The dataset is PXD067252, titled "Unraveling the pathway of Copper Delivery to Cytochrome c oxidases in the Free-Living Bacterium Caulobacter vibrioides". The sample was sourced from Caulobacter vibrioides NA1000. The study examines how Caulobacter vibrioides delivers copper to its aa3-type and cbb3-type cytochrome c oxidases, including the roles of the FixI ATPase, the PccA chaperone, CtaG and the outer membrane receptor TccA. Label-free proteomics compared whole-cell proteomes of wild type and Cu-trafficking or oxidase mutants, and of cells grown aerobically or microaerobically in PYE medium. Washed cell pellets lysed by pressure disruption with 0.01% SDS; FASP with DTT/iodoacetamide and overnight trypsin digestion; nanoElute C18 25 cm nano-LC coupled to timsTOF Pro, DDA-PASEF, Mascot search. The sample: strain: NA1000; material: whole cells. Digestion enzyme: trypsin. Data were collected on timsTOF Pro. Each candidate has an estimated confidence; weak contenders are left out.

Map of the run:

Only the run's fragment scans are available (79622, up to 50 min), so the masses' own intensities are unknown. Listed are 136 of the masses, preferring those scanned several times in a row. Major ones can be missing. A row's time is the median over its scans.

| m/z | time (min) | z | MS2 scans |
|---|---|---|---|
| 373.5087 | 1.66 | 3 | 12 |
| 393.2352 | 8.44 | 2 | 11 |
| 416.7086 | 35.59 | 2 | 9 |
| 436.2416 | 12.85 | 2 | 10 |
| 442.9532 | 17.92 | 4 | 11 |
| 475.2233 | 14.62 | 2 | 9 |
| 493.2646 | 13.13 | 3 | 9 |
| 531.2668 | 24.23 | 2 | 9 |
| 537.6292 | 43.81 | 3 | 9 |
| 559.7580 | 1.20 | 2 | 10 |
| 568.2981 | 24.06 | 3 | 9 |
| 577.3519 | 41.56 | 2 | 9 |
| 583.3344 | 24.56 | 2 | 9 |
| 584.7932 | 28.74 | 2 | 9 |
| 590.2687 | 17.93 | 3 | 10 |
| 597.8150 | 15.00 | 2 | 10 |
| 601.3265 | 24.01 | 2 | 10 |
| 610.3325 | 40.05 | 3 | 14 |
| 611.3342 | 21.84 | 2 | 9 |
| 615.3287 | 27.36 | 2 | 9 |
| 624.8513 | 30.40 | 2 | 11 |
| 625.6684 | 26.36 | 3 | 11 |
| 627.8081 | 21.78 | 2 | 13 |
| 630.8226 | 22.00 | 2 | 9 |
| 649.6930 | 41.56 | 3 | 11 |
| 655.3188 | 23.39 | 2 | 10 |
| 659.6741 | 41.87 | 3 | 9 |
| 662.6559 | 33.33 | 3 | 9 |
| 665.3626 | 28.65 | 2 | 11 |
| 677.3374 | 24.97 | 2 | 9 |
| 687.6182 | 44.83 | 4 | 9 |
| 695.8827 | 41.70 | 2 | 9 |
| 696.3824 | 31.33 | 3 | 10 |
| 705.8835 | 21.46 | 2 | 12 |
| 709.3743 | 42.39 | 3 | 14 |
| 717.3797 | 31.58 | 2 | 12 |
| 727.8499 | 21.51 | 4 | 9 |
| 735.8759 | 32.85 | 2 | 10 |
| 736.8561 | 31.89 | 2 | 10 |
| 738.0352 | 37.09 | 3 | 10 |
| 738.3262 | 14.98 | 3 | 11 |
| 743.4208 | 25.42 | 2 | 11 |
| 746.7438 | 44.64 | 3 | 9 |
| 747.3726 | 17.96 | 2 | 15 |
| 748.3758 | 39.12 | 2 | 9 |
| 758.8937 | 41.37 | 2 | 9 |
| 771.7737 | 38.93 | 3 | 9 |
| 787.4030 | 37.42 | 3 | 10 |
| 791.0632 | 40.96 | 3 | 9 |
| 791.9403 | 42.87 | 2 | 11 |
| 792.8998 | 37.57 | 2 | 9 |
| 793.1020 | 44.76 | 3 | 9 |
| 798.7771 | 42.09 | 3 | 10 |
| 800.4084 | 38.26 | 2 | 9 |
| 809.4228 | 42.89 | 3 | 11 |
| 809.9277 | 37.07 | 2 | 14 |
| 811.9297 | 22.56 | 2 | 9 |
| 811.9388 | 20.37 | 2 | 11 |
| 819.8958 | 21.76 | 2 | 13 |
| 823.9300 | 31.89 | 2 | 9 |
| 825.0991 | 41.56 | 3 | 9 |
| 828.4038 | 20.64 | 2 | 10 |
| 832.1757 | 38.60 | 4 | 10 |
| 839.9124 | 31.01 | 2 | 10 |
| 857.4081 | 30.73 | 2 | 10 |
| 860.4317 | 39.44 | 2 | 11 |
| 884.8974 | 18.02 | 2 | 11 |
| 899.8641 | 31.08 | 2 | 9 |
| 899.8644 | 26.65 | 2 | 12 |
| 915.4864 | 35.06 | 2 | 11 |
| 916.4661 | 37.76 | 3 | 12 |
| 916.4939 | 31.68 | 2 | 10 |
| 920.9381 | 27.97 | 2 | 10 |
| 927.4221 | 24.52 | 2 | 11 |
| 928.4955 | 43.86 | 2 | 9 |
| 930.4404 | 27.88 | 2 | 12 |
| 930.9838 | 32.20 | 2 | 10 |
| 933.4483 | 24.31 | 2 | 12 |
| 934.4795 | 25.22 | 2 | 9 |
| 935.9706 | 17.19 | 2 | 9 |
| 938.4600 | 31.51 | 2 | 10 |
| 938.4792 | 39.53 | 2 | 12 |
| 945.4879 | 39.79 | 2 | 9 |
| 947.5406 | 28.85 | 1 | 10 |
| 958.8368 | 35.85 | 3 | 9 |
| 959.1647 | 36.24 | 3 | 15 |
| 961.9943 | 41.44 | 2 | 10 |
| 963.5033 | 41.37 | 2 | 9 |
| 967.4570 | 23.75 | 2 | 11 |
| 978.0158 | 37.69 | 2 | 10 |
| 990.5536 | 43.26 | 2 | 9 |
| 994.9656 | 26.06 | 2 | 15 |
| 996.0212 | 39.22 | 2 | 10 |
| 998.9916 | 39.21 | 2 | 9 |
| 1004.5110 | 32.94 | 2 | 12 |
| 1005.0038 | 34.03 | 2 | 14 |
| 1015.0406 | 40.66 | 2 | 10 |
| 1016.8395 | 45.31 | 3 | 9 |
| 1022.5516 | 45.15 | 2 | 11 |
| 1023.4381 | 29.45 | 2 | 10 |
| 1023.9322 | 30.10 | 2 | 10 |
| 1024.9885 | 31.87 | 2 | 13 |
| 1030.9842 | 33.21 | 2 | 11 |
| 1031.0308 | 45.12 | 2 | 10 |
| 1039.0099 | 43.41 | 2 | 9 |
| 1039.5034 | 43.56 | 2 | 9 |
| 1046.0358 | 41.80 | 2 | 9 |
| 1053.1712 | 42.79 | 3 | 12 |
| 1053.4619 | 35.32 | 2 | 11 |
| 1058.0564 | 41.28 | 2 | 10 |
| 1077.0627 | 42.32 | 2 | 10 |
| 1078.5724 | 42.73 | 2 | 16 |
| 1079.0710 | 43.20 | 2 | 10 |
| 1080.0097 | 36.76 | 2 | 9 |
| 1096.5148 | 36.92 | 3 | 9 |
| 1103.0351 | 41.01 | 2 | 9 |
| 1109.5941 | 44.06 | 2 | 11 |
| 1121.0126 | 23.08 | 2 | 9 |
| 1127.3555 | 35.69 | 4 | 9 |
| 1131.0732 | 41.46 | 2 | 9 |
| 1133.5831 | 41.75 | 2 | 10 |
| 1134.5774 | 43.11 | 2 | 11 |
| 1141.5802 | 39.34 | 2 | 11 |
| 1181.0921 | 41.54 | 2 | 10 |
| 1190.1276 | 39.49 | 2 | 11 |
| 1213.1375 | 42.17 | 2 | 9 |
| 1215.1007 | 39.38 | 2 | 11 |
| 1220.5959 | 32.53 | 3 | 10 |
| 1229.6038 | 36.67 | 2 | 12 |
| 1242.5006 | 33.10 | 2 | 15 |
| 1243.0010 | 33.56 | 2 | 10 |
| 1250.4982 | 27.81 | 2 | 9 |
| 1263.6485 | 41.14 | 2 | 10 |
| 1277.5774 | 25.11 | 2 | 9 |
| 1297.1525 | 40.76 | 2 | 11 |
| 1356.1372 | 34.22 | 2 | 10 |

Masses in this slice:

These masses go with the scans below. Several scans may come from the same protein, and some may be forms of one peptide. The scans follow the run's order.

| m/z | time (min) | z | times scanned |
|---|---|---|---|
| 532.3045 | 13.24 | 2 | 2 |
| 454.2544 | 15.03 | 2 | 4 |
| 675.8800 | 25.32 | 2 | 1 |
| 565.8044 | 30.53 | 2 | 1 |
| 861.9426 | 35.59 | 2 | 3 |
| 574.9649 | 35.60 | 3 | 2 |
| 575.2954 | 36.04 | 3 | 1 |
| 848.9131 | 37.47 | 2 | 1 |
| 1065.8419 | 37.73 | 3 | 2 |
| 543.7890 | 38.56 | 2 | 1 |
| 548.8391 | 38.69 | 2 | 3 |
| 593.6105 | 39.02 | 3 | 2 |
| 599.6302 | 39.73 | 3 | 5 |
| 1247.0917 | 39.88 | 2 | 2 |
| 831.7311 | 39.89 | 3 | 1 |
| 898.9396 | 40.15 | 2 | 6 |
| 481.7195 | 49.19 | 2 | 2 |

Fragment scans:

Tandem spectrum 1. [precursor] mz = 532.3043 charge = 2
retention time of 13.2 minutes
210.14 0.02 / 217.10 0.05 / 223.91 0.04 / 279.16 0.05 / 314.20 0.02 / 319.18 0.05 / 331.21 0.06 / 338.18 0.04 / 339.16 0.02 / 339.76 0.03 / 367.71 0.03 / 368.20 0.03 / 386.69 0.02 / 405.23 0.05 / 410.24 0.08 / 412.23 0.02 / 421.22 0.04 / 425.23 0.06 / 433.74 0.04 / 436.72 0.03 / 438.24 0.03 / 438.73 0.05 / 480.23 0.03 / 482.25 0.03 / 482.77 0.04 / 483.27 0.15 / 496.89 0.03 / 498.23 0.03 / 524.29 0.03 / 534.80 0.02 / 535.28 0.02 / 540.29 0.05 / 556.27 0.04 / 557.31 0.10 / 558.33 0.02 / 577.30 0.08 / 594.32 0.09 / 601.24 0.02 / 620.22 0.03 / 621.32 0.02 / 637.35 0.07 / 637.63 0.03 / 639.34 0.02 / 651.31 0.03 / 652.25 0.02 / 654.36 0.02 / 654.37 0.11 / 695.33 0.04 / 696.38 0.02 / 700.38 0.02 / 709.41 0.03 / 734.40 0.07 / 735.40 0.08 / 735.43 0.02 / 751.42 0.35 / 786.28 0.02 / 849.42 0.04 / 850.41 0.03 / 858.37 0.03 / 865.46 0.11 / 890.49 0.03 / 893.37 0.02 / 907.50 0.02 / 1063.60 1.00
Fragment annotation: [(314.20, "y2-NH3"), (319.18, "y5-NH3(2+)"), (331.21, "y2"), (367.71, "y6-NH3(2+)"), (410.24, "b4"), (482.77, "y8(2+)"), (540.29, "y4-NH3"), (557.31, "y4"), (577.30, "int PPPER"), (637.35, "y5-NH3"), (654.37, "y5"), (734.40, "y6-NH3"), (751.42, "y6"), (865.46, "y7"), (1063.60, "p")]
Possible sequences:
1) VVNPPPERR (99%)

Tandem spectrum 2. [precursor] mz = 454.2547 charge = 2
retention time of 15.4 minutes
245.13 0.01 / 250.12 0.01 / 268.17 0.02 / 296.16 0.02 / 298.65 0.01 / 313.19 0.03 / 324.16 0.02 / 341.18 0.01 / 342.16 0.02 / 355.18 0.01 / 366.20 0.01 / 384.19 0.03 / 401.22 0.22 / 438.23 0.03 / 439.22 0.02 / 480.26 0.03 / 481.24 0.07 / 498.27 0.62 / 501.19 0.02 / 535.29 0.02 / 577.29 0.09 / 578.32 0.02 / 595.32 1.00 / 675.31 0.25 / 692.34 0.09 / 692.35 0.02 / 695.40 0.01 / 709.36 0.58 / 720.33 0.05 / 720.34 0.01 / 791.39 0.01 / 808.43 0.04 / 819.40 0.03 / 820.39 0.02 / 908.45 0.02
Against scan 1, the neutral mass is about 156.10 Da lighter. Shifted by that mass: scan 1's y4 to 401.22 (y3 here), y5 to 498.27 (y4 here), y6 to 595.32 (y5 here), y7 to 709.36 (y6 here).
Fragment annotation: [(296.16, "b3-NH3"), (313.19, "b3"), (324.16, "int PPE"), (384.19, "y3-NH3"), (401.22, "y3"), (480.26, "y4-H2O"), (481.24, "y4-NH3"), (498.27, "y4"), (595.32, "y5"), (692.34, "y6-NH3"), (709.36, "y6"), (808.43, "y7")]
Possible sequences:
1) VVNPPPER (99%)

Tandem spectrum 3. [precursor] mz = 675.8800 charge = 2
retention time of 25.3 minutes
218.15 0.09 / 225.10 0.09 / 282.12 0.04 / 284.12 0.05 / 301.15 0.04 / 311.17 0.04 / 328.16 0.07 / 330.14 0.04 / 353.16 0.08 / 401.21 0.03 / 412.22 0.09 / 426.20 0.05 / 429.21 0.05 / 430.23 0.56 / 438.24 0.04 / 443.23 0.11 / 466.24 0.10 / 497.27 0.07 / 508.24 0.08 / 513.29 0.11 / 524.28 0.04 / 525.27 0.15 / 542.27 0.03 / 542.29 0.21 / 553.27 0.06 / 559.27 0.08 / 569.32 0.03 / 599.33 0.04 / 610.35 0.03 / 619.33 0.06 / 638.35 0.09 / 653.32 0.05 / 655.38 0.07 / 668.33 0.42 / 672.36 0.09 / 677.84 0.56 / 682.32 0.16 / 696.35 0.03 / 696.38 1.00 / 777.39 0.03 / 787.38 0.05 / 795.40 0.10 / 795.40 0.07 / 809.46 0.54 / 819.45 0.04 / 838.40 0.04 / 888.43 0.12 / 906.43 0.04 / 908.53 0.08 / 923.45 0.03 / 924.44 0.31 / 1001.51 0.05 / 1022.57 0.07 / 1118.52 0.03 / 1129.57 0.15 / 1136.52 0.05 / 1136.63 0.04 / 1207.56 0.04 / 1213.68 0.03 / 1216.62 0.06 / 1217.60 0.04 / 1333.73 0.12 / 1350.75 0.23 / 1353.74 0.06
Fragment annotation: [(311.17, "b3-H2O"), (328.16, "int NNV"), (330.14, "int TNN"), (426.20, "b4-NH3"), (429.21, "int TNNV"), (443.23, "b4"), (524.28, "b5-H2O"), (525.27, "b5-NH3"), (542.29, "b5"), (599.33, "y5"), (638.35, "b6-NH3"), (655.38, "b6"), (696.38, "y6"), (809.46, "y7"), (908.53, "y8"), (1022.57, "y9"), (1136.63, "y10"), (1350.75, "p")]
Possible sequences:
1) LTNNVLPSTVHR (99%)

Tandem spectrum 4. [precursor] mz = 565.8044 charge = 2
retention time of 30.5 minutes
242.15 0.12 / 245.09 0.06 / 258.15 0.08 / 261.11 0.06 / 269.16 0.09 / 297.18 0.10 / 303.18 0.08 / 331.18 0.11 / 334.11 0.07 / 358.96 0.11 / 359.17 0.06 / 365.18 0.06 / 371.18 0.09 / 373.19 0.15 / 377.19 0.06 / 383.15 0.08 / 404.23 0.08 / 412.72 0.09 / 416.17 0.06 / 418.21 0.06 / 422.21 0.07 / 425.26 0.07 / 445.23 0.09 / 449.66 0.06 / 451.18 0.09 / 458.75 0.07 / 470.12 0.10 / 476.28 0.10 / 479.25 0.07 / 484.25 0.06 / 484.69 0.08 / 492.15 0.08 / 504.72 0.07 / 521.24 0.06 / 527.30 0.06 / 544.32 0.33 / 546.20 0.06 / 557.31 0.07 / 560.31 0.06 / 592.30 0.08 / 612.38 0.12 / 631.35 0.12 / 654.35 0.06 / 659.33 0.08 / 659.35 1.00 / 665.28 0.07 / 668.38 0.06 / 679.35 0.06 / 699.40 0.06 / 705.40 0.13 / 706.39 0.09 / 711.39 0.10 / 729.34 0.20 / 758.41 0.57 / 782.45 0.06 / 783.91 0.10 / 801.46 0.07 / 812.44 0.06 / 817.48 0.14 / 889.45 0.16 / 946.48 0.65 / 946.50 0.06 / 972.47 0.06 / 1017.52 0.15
Fragment annotation: [(659.35, "y6"), (1017.52, "y9")]
Possible sequences:
1) IVQMVADAQR (25%)
2) anything else (75%)

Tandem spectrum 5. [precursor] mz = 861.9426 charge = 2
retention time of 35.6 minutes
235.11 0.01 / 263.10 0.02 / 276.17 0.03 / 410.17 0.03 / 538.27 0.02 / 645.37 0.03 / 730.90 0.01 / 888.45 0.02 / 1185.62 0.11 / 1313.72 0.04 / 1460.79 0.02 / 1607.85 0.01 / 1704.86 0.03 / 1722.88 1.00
Fragment annotation: [(235.11, "a2"), (263.10, "b2"), (410.17, "b3"), (538.27, "b4"), (645.37, "y6"), (730.90, "y13(2+)"), (888.45, "y8"), (1185.62, "y11"), (1313.72, "y12"), (1460.79, "y13"), (1607.85, "y14"), (1722.88, "p")]
Possible sequences:
1) DFFKPTVQDGNSVLR (90%)

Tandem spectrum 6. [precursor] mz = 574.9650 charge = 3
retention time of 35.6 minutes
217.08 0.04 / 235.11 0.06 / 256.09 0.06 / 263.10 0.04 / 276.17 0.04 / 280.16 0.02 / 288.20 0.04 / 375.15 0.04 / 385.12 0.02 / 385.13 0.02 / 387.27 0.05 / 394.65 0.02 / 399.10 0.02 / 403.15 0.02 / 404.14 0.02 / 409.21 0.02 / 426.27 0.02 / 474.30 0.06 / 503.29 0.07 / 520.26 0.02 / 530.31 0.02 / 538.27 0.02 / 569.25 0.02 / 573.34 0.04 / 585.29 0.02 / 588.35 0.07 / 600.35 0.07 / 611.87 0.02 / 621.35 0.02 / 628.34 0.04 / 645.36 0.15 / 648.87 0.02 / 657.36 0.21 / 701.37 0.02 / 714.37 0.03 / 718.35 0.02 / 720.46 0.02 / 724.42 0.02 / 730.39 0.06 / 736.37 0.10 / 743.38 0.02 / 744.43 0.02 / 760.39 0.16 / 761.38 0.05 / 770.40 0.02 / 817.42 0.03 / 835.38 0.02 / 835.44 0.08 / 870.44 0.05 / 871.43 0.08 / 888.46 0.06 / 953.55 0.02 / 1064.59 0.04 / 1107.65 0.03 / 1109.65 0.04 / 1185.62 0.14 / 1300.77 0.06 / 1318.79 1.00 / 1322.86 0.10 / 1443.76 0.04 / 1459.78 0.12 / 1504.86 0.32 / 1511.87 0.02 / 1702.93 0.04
The same neutral mass as scan 5, at another charge and at about the same time. Recurring here: scan 5's b2, b4, y6, y8 and y11.
Fragment annotation: [(235.11, "a2"), (263.10, "b2"), (288.20, "y2"), (387.27, "y3"), (409.21, "b7-H2O(2+)"), (426.27, "int KPTV"), (474.30, "y4"), (520.26, "b4-H2O"), (538.27, "b4"), (588.35, "y5"), (628.34, "y6-NH3"), (645.36, "y6"), (657.36, "y12(2+)"), (718.35, "b13(2+)"), (736.37, "b6"), (743.38, "y7-NH3"), (760.39, "y7"), (817.42, "b7-H2O"), (835.44, "b7"), (870.44, "y8-H2O"), (871.43, "y8-NH3"), (888.46, "y8"), (1185.62, "y11"), (1443.76, "y13-NH3")]
Possible sequences:
1) DFFKPTVQDGNSVLR (99%)
Likely interfering peptide: DTGEPIRVPVGPGTLGR [z=3] - b2 217.08, b4 403.15, y5 503.29, y6 600.35, y13 1318.79, y15 1504.86

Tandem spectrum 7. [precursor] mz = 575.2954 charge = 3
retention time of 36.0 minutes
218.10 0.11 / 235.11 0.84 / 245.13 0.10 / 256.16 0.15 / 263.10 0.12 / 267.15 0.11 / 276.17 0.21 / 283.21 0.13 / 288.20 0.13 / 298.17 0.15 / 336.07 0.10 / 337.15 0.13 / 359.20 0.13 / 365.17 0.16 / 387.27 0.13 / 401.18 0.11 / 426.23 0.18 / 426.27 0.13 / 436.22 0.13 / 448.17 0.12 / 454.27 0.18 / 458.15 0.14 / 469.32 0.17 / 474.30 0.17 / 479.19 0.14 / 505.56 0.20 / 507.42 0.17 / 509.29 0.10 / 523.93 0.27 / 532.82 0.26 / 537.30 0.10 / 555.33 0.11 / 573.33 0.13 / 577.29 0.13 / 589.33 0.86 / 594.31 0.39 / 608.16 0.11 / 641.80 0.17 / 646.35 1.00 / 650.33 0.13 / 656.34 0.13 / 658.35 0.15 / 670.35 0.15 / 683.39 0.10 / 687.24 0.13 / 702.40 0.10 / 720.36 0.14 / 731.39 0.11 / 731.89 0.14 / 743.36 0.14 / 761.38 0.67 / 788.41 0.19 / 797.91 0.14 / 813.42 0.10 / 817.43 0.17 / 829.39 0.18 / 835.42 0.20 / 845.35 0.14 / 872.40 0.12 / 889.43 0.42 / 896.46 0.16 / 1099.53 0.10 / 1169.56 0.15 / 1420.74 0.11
Against scan 6, the neutral mass is about 0.99 Da heavier. The peaks in common include scan 6's b2, b7, y2, y3 and y4. Moved by the same mass: scan 6's y5 to 589.33, y6 to 646.35, y7 to 761.38, y8 to 889.43.
Fragment annotation: [(235.11, "a2"), (263.10, "b2"), (288.20, "y2"), (298.17, "int PTV"), (387.27, "y3"), (426.27, "int KPTV"), (436.22, "y8-H2O(2+)"), (474.30, "y4"), (589.33, "y5"), (646.35, "y6"), (731.39, "y13(2+)"), (731.89, "y13(2+) iso1"), (743.36, "y7-H2O"), (761.38, "y7"), (817.43, "b7-H2O"), (835.42, "b7"), (872.40, "y8-NH3"), (889.43, "y8"), (1169.56, "y11-NH3")]
Possible sequences:
1) DFFKPTVQDGN[+0.9840]SVLR (99%)

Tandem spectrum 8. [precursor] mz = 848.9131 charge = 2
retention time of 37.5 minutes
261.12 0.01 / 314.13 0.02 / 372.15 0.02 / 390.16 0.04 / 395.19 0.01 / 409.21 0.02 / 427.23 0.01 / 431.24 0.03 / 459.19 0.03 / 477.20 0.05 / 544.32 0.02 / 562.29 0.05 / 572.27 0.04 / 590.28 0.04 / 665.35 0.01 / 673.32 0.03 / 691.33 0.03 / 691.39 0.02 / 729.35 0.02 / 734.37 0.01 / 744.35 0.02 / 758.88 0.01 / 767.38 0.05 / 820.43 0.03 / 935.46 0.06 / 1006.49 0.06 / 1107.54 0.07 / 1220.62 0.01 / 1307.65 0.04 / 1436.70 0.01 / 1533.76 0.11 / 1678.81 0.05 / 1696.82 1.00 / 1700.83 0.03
Fragment annotation: [(261.12, "b2"), (314.13, "int PES"), (390.16, "b3"), (431.24, "y3"), (459.19, "b4-H2O"), (477.20, "b4"), (544.32, "y4"), (562.29, "a5"), (572.27, "b5-H2O"), (590.28, "b5"), (673.32, "b6-H2O"), (691.33, "b6"), (691.39, "y5"), (744.35, "b7-H2O"), (767.38, "y13(2+)"), (820.43, "y6"), (935.46, "y7"), (1006.49, "y8"), (1107.54, "y9"), (1220.62, "y10"), (1307.65, "y11"), (1436.70, "y12"), (1533.76, "y13"), (1696.82, "p")]
Possible sequences:
1) YPESITADEFLQQR (99%)

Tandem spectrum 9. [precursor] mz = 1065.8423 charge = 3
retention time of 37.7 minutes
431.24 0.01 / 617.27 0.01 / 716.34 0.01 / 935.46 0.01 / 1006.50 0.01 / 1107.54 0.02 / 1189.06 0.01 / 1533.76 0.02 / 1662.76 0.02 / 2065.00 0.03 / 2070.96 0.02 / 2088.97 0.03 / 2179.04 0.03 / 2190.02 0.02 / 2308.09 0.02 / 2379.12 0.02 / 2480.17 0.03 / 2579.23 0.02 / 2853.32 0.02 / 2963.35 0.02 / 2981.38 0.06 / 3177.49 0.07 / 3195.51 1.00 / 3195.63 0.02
Compared with scan 8, this peptide measures about 1498.69 Da heavier. The peaks in common include that scan's y3, y7, y8, y9 and y13. Moved by the same mass: scan 8's b5 to 2088.97 (b18 here), b6 to 2190.02 (b19 here).
Fragment annotation: [(431.24, "y3"), (617.27, "b5"), (716.34, "b6"), (935.46, "y7"), (1006.50, "y8"), (1107.54, "y9"), (1533.76, "y13"), (1662.76, "b14"), (2065.00, "y17"), (2070.96, "b18-H2O"), (2088.97, "b18"), (2179.04, "y18"), (2190.02, "b19"), (2308.09, "y19"), (2379.12, "y20"), (2480.17, "y21"), (2579.23, "y22"), (2853.32, "y24"), (2963.35, "y25-H2O"), (2981.38, "y25"), (3195.51, "p")]
Possible sequences:
1) TLQNC[+57.0215]VTAENPDRYPESITADEFLQQR (99%)

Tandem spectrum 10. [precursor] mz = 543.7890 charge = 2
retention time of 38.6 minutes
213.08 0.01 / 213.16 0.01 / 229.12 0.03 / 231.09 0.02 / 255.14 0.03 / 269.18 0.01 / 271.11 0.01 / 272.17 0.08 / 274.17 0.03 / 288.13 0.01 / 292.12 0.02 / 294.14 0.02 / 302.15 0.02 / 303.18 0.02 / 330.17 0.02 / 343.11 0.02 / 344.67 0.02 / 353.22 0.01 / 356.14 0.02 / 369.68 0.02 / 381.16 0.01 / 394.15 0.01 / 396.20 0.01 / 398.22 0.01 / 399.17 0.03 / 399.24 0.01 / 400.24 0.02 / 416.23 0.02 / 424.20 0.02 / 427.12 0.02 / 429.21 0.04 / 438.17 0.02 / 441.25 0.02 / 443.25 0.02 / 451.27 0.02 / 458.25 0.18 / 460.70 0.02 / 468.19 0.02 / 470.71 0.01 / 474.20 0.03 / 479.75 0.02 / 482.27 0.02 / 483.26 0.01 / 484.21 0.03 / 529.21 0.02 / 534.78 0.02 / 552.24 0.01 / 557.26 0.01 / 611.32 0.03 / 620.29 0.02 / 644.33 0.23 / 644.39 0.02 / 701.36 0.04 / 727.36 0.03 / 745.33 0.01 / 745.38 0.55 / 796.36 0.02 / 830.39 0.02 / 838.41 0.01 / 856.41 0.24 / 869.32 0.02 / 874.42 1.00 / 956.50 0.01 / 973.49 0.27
Fragment annotation: [(213.16, "b2"), (229.12, "int VE"), (272.17, "y2"), (330.17, "int VET"), (429.21, "y6-NH3(2+)"), (443.25, "b4"), (458.25, "y3"), (534.78, "p-H2O(2+)"), (611.32, "b5-H2O"), (644.33, "y4"), (745.38, "y5"), (856.41, "y6-H2O"), (874.42, "y6"), (973.49, "y7")]
Possible sequences:
1) LVETWWPR (99%)

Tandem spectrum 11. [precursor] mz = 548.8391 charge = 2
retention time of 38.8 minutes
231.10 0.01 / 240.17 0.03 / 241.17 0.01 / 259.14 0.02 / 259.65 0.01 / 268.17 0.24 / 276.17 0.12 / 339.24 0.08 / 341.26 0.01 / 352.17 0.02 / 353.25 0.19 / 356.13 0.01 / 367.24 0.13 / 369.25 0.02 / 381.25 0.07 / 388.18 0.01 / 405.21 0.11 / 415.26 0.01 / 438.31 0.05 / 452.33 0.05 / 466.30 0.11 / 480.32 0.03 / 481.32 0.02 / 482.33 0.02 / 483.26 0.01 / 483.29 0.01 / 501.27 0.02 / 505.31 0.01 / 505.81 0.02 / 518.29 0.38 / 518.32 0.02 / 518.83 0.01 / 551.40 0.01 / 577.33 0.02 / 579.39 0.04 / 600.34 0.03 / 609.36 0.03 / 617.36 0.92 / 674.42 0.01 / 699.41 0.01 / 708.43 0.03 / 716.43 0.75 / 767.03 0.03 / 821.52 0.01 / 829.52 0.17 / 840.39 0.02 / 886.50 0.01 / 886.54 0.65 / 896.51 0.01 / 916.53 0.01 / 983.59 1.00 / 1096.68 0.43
Fragment annotation: [(231.10, "int ET"), (240.17, "a3"), (259.14, "y2-NH3"), (268.17, "b3"), (276.17, "y2"), (353.25, "a4"), (367.24, "int PGLV"), (369.25, "int GLVV"), (381.25, "b4"), (388.18, "y3-NH3"), (405.21, "y3"), (415.26, "y7(2+)"), (452.33, "a5"), (466.30, "int PGLVV"), (480.32, "b5"), (483.29, "y9-H2O(2+)"), (501.27, "y4-NH3"), (518.29, "y4"), (579.39, "b6"), (600.34, "y5-NH3"), (617.36, "y5"), (699.41, "y6-NH3"), (716.43, "y6"), (829.52, "y7"), (886.54, "y8"), (983.59, "y9"), (1096.68, "p")]
Possible sequences:
1) LPGLVVIETR (99%)

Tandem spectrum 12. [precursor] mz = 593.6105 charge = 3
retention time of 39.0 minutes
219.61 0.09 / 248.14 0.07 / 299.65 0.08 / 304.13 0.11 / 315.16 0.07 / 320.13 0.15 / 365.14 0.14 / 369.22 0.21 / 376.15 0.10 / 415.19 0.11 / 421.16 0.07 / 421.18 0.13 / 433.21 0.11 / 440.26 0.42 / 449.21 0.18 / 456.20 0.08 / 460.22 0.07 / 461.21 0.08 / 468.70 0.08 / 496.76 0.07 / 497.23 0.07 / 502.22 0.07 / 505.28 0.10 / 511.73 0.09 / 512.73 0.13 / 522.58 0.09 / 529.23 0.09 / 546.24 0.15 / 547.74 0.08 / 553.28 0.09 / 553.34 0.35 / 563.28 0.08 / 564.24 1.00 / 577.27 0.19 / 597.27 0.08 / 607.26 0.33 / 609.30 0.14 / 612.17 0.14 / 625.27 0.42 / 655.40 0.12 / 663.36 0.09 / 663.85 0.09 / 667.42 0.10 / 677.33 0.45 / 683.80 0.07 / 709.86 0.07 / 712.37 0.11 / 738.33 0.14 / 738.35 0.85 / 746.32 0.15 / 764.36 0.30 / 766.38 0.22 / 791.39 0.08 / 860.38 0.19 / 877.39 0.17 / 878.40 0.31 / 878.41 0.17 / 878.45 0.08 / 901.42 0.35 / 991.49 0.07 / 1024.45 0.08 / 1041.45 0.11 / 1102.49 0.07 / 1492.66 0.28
Fragment annotation: [(304.13, "b5-H2O(2+)"), (315.16, "int NSL"), (365.14, "int YNS"), (421.18, "b4-H2O"), (449.21, "y5"), (546.24, "y6-H2O"), (564.24, "y6"), (607.26, "b5-H2O"), (625.27, "b5"), (677.33, "y7"), (738.35, "b6"), (764.36, "y8"), (860.38, "y9-H2O"), (878.40, "y9"), (901.42, "b7"), (1024.45, "y10-NH3"), (1041.45, "y10"), (1102.49, "b9")]
Possible sequences:
1) HDVSWLYNSLDGMGGK (90%)

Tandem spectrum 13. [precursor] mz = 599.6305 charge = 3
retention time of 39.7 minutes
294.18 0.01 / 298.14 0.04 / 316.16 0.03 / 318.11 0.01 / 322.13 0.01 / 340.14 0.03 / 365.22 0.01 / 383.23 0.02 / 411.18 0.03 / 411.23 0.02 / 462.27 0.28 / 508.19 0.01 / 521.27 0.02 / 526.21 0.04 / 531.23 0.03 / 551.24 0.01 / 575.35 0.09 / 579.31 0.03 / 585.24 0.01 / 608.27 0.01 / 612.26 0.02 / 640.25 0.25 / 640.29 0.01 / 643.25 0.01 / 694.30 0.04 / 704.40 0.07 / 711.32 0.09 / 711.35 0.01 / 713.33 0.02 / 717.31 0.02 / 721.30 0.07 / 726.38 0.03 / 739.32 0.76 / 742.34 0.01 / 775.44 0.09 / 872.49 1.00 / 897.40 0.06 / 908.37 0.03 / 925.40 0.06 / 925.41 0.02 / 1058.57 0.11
Fragment annotation: [(294.18, "y2"), (298.14, "int PAE"), (316.16, "int PAF"), (318.11, "int MAD"), (322.13, "b3-H2O"), (340.14, "b3"), (365.22, "y3"), (411.18, "b4"), (462.27, "y4"), (508.19, "b5-H2O"), (521.27, "y9-NH3(2+)"), (526.21, "b5"), (575.35, "y5"), (579.31, "y10(2+)"), (612.26, "a6"), (640.25, "b6"), (704.40, "y6"), (711.32, "a7"), (739.32, "b7"), (775.44, "y7"), (872.49, "y8"), (897.40, "a8"), (908.37, "b8-NH3"), (925.40, "b8"), (1058.57, "y9")]
Possible sequences:
1) AHMADNVWPAEIPAFK (99%)

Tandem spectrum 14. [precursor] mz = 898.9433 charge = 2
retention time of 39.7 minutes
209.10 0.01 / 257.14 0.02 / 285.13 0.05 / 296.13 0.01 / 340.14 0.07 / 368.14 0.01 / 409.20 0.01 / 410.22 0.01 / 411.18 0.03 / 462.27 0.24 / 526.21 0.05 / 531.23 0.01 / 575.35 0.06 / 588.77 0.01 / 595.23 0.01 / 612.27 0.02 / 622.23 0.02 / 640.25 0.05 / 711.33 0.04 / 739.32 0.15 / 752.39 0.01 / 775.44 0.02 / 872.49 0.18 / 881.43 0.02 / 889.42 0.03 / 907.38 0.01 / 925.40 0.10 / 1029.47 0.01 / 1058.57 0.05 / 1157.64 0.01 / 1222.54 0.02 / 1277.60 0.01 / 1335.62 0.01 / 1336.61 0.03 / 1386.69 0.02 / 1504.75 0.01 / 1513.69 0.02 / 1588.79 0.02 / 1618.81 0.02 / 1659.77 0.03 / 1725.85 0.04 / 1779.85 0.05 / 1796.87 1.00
Same neutral mass as scan 13, at another charge and at about the same time. Recurring here: that scan's b6, b7, b8, y4, y5, y7, y8 and y9.
Fragment annotation: [(209.10, "b2"), (340.14, "b3"), (411.18, "b4"), (462.27, "y4"), (526.21, "b5"), (575.35, "y5"), (622.23, "b6-H2O"), (640.25, "b6"), (711.33, "a7"), (739.32, "b7"), (775.44, "y7"), (872.49, "y8"), (907.38, "b8-H2O"), (925.40, "b8"), (1058.57, "y9"), (1157.64, "y10"), (1222.54, "b11"), (1335.62, "b12"), (1386.69, "y12"), (1588.79, "y14"), (1725.85, "y15"), (1796.87, "p")]
Possible sequences:
1) AHMADNVWPAEIPAFK (99%)

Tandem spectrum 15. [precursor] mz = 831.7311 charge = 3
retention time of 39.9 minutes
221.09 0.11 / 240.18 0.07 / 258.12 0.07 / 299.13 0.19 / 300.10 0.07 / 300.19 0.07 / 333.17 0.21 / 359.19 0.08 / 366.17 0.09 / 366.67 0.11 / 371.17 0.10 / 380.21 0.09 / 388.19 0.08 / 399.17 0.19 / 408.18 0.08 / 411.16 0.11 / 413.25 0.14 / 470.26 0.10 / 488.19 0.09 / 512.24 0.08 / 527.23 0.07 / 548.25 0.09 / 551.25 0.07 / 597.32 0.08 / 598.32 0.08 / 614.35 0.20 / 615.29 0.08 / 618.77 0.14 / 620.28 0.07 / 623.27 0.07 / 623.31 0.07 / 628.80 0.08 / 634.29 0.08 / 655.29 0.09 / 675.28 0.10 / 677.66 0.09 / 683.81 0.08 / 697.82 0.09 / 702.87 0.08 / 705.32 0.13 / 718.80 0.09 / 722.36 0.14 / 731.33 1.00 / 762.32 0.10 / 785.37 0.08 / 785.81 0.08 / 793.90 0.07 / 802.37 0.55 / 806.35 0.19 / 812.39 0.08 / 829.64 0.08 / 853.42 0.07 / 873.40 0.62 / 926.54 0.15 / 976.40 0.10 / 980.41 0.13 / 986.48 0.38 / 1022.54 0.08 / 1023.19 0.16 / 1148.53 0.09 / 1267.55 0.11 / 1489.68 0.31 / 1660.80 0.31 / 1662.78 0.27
Fragment annotation: [(299.13, "b4-H2O"), (366.17, "y7(2+)"), (388.19, "b5"), (634.29, "y6"), (675.28, "b8-H2O"), (731.33, "y7"), (802.37, "y8"), (873.40, "y9"), (980.41, "b10"), (986.48, "y10"), (1489.68, "b16-H2O")]
Possible sequences:
1) AASSASSMWTANAATVLAAPDTADGR (90%)

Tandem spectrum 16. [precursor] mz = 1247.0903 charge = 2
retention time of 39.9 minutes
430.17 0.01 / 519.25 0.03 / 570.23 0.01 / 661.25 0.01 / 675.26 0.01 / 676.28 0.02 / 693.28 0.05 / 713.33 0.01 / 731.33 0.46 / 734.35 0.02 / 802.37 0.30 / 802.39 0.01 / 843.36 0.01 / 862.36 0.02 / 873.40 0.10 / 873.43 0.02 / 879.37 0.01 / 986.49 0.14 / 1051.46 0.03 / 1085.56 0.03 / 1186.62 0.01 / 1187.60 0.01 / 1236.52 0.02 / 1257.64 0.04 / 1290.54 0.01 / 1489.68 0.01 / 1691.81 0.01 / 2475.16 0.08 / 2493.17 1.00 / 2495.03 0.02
The same neutral mass as scan 15, in a different charge state and at about the same time. The peaks in common include that scan's y7, y8, y9 and y10.
Fragment annotation: [(519.25, "y5"), (693.28, "b8"), (713.33, "y7-H2O"), (731.33, "y7"), (802.37, "y8"), (873.40, "y9"), (879.37, "b9"), (986.49, "y10"), (1051.46, "b11"), (1085.56, "y11"), (1186.62, "y12"), (1236.52, "b13"), (1257.64, "y13"), (1290.54, "b14-NH3"), (1489.68, "b16-H2O"), (1691.81, "b18"), (2493.17, "p")]
Possible sequences:
1) AASSASSMWTANAATVLAAPDTADGR (90%)

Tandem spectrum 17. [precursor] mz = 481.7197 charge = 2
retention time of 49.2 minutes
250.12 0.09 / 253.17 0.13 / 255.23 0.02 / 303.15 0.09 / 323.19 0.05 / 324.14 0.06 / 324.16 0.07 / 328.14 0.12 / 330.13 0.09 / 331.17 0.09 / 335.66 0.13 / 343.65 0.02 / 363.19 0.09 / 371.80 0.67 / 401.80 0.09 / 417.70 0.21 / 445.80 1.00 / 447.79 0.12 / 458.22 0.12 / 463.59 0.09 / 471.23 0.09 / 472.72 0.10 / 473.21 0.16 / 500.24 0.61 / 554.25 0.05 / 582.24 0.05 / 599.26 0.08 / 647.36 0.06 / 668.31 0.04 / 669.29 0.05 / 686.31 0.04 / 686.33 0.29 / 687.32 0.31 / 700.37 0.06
Fragment annotation: [(472.72, "p-H2O(2+)"), (473.21, "p-NH3(2+)"), (500.24, "y4"), (582.24, "b4-H2O"), (669.29, "y5-NH3"), (686.33, "y5")]
Possible sequences:
1) EFWHMGR (90%)

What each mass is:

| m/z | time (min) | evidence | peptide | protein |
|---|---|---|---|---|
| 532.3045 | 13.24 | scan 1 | VVNPPPERR | 2-oxoglutarate-dependent ethylene/succinate-forming enzyme (A0A0H3C4P2) |
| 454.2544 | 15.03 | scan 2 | VVNPPPER | 2-oxoglutarate-dependent ethylene/succinate-forming enzyme (A0A0H3C4P2) |
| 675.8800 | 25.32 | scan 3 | LTNNVLPSTVHR | 2-oxoglutarate-dependent ethylene/succinate-forming enzyme (A0A0H3C4P2) |
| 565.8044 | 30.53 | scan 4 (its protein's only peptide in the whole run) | IVQMVADAQR (only a guess) | Copper-translocating P-type ATPase (A0A258CR60), if the peptide is right (rests on one peptide) |
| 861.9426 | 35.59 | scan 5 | DFFKPTVQDGNSVLR | 2-oxoglutarate-dependent ethylene/succinate-forming enzyme (A0A0H3C4P2) |
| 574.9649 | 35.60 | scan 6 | DFFKPTVQDGNSVLR | 2-oxoglutarate-dependent ethylene/succinate-forming enzyme (A0A0H3C4P2) |
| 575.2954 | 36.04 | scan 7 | DFFKPTVQDGN[+0.9840]SVLR | 2-oxoglutarate-dependent ethylene/succinate-forming enzyme (A0A0H3C4P2) |
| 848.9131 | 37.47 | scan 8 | YPESITADEFLQQR | 2-oxoglutarate-dependent ethylene/succinate-forming enzyme (A0A0H3C4P2) |
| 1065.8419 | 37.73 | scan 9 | TLQNC[+57.0215]VTAENPDRYPESITADEFLQQR | 2-oxoglutarate-dependent ethylene/succinate-forming enzyme (A0A0H3C4P2) |
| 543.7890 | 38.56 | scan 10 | LVETWWPR | astB1 |
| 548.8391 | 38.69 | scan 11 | LPGLVVIETR | astB1 |
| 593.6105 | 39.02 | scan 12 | HDVSWLYNSLDGMGGK | 2-oxoglutarate-dependent ethylene/succinate-forming enzyme (A0A0H3C4P2) |
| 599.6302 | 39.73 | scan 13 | AHMADNVWPAEIPAFK | 2-oxoglutarate-dependent ethylene/succinate-forming enzyme (A0A0H3C4P2) |
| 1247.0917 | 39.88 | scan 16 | AASSASSMWTANAATVLAAPDTADGR | astB1 |
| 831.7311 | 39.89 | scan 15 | AASSASSMWTANAATVLAAPDTADGR | astB1 |
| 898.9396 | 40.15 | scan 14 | AHMADNVWPAEIPAFK | 2-oxoglutarate-dependent ethylene/succinate-forming enzyme (A0A0H3C4P2) |
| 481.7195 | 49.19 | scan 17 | EFWHMGR | 2-oxoglutarate-dependent ethylene/succinate-forming enzyme (A0A0H3C4P2) |

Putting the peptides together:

- Scans 1, 2, 3, 5, 6, 7, 8, 9, 12, 13, 14 and 17: 9 peptides of 2-oxoglutarate-dependent ethylene/succinate-forming enzyme (CCNA_00200, A0A0H3C4P2). These scans cover residues 96-102, 112-143, 157-171, 237-257 and 278-304 of its 311 residues.
- Scans 10, 11, 15 and 16: 3 peptides of N-succinylarginine dihydrolase 1 (astB1, Q9AAL4). These scans cover residues 98-123, 273-282 and 387-394 of its 426 residues.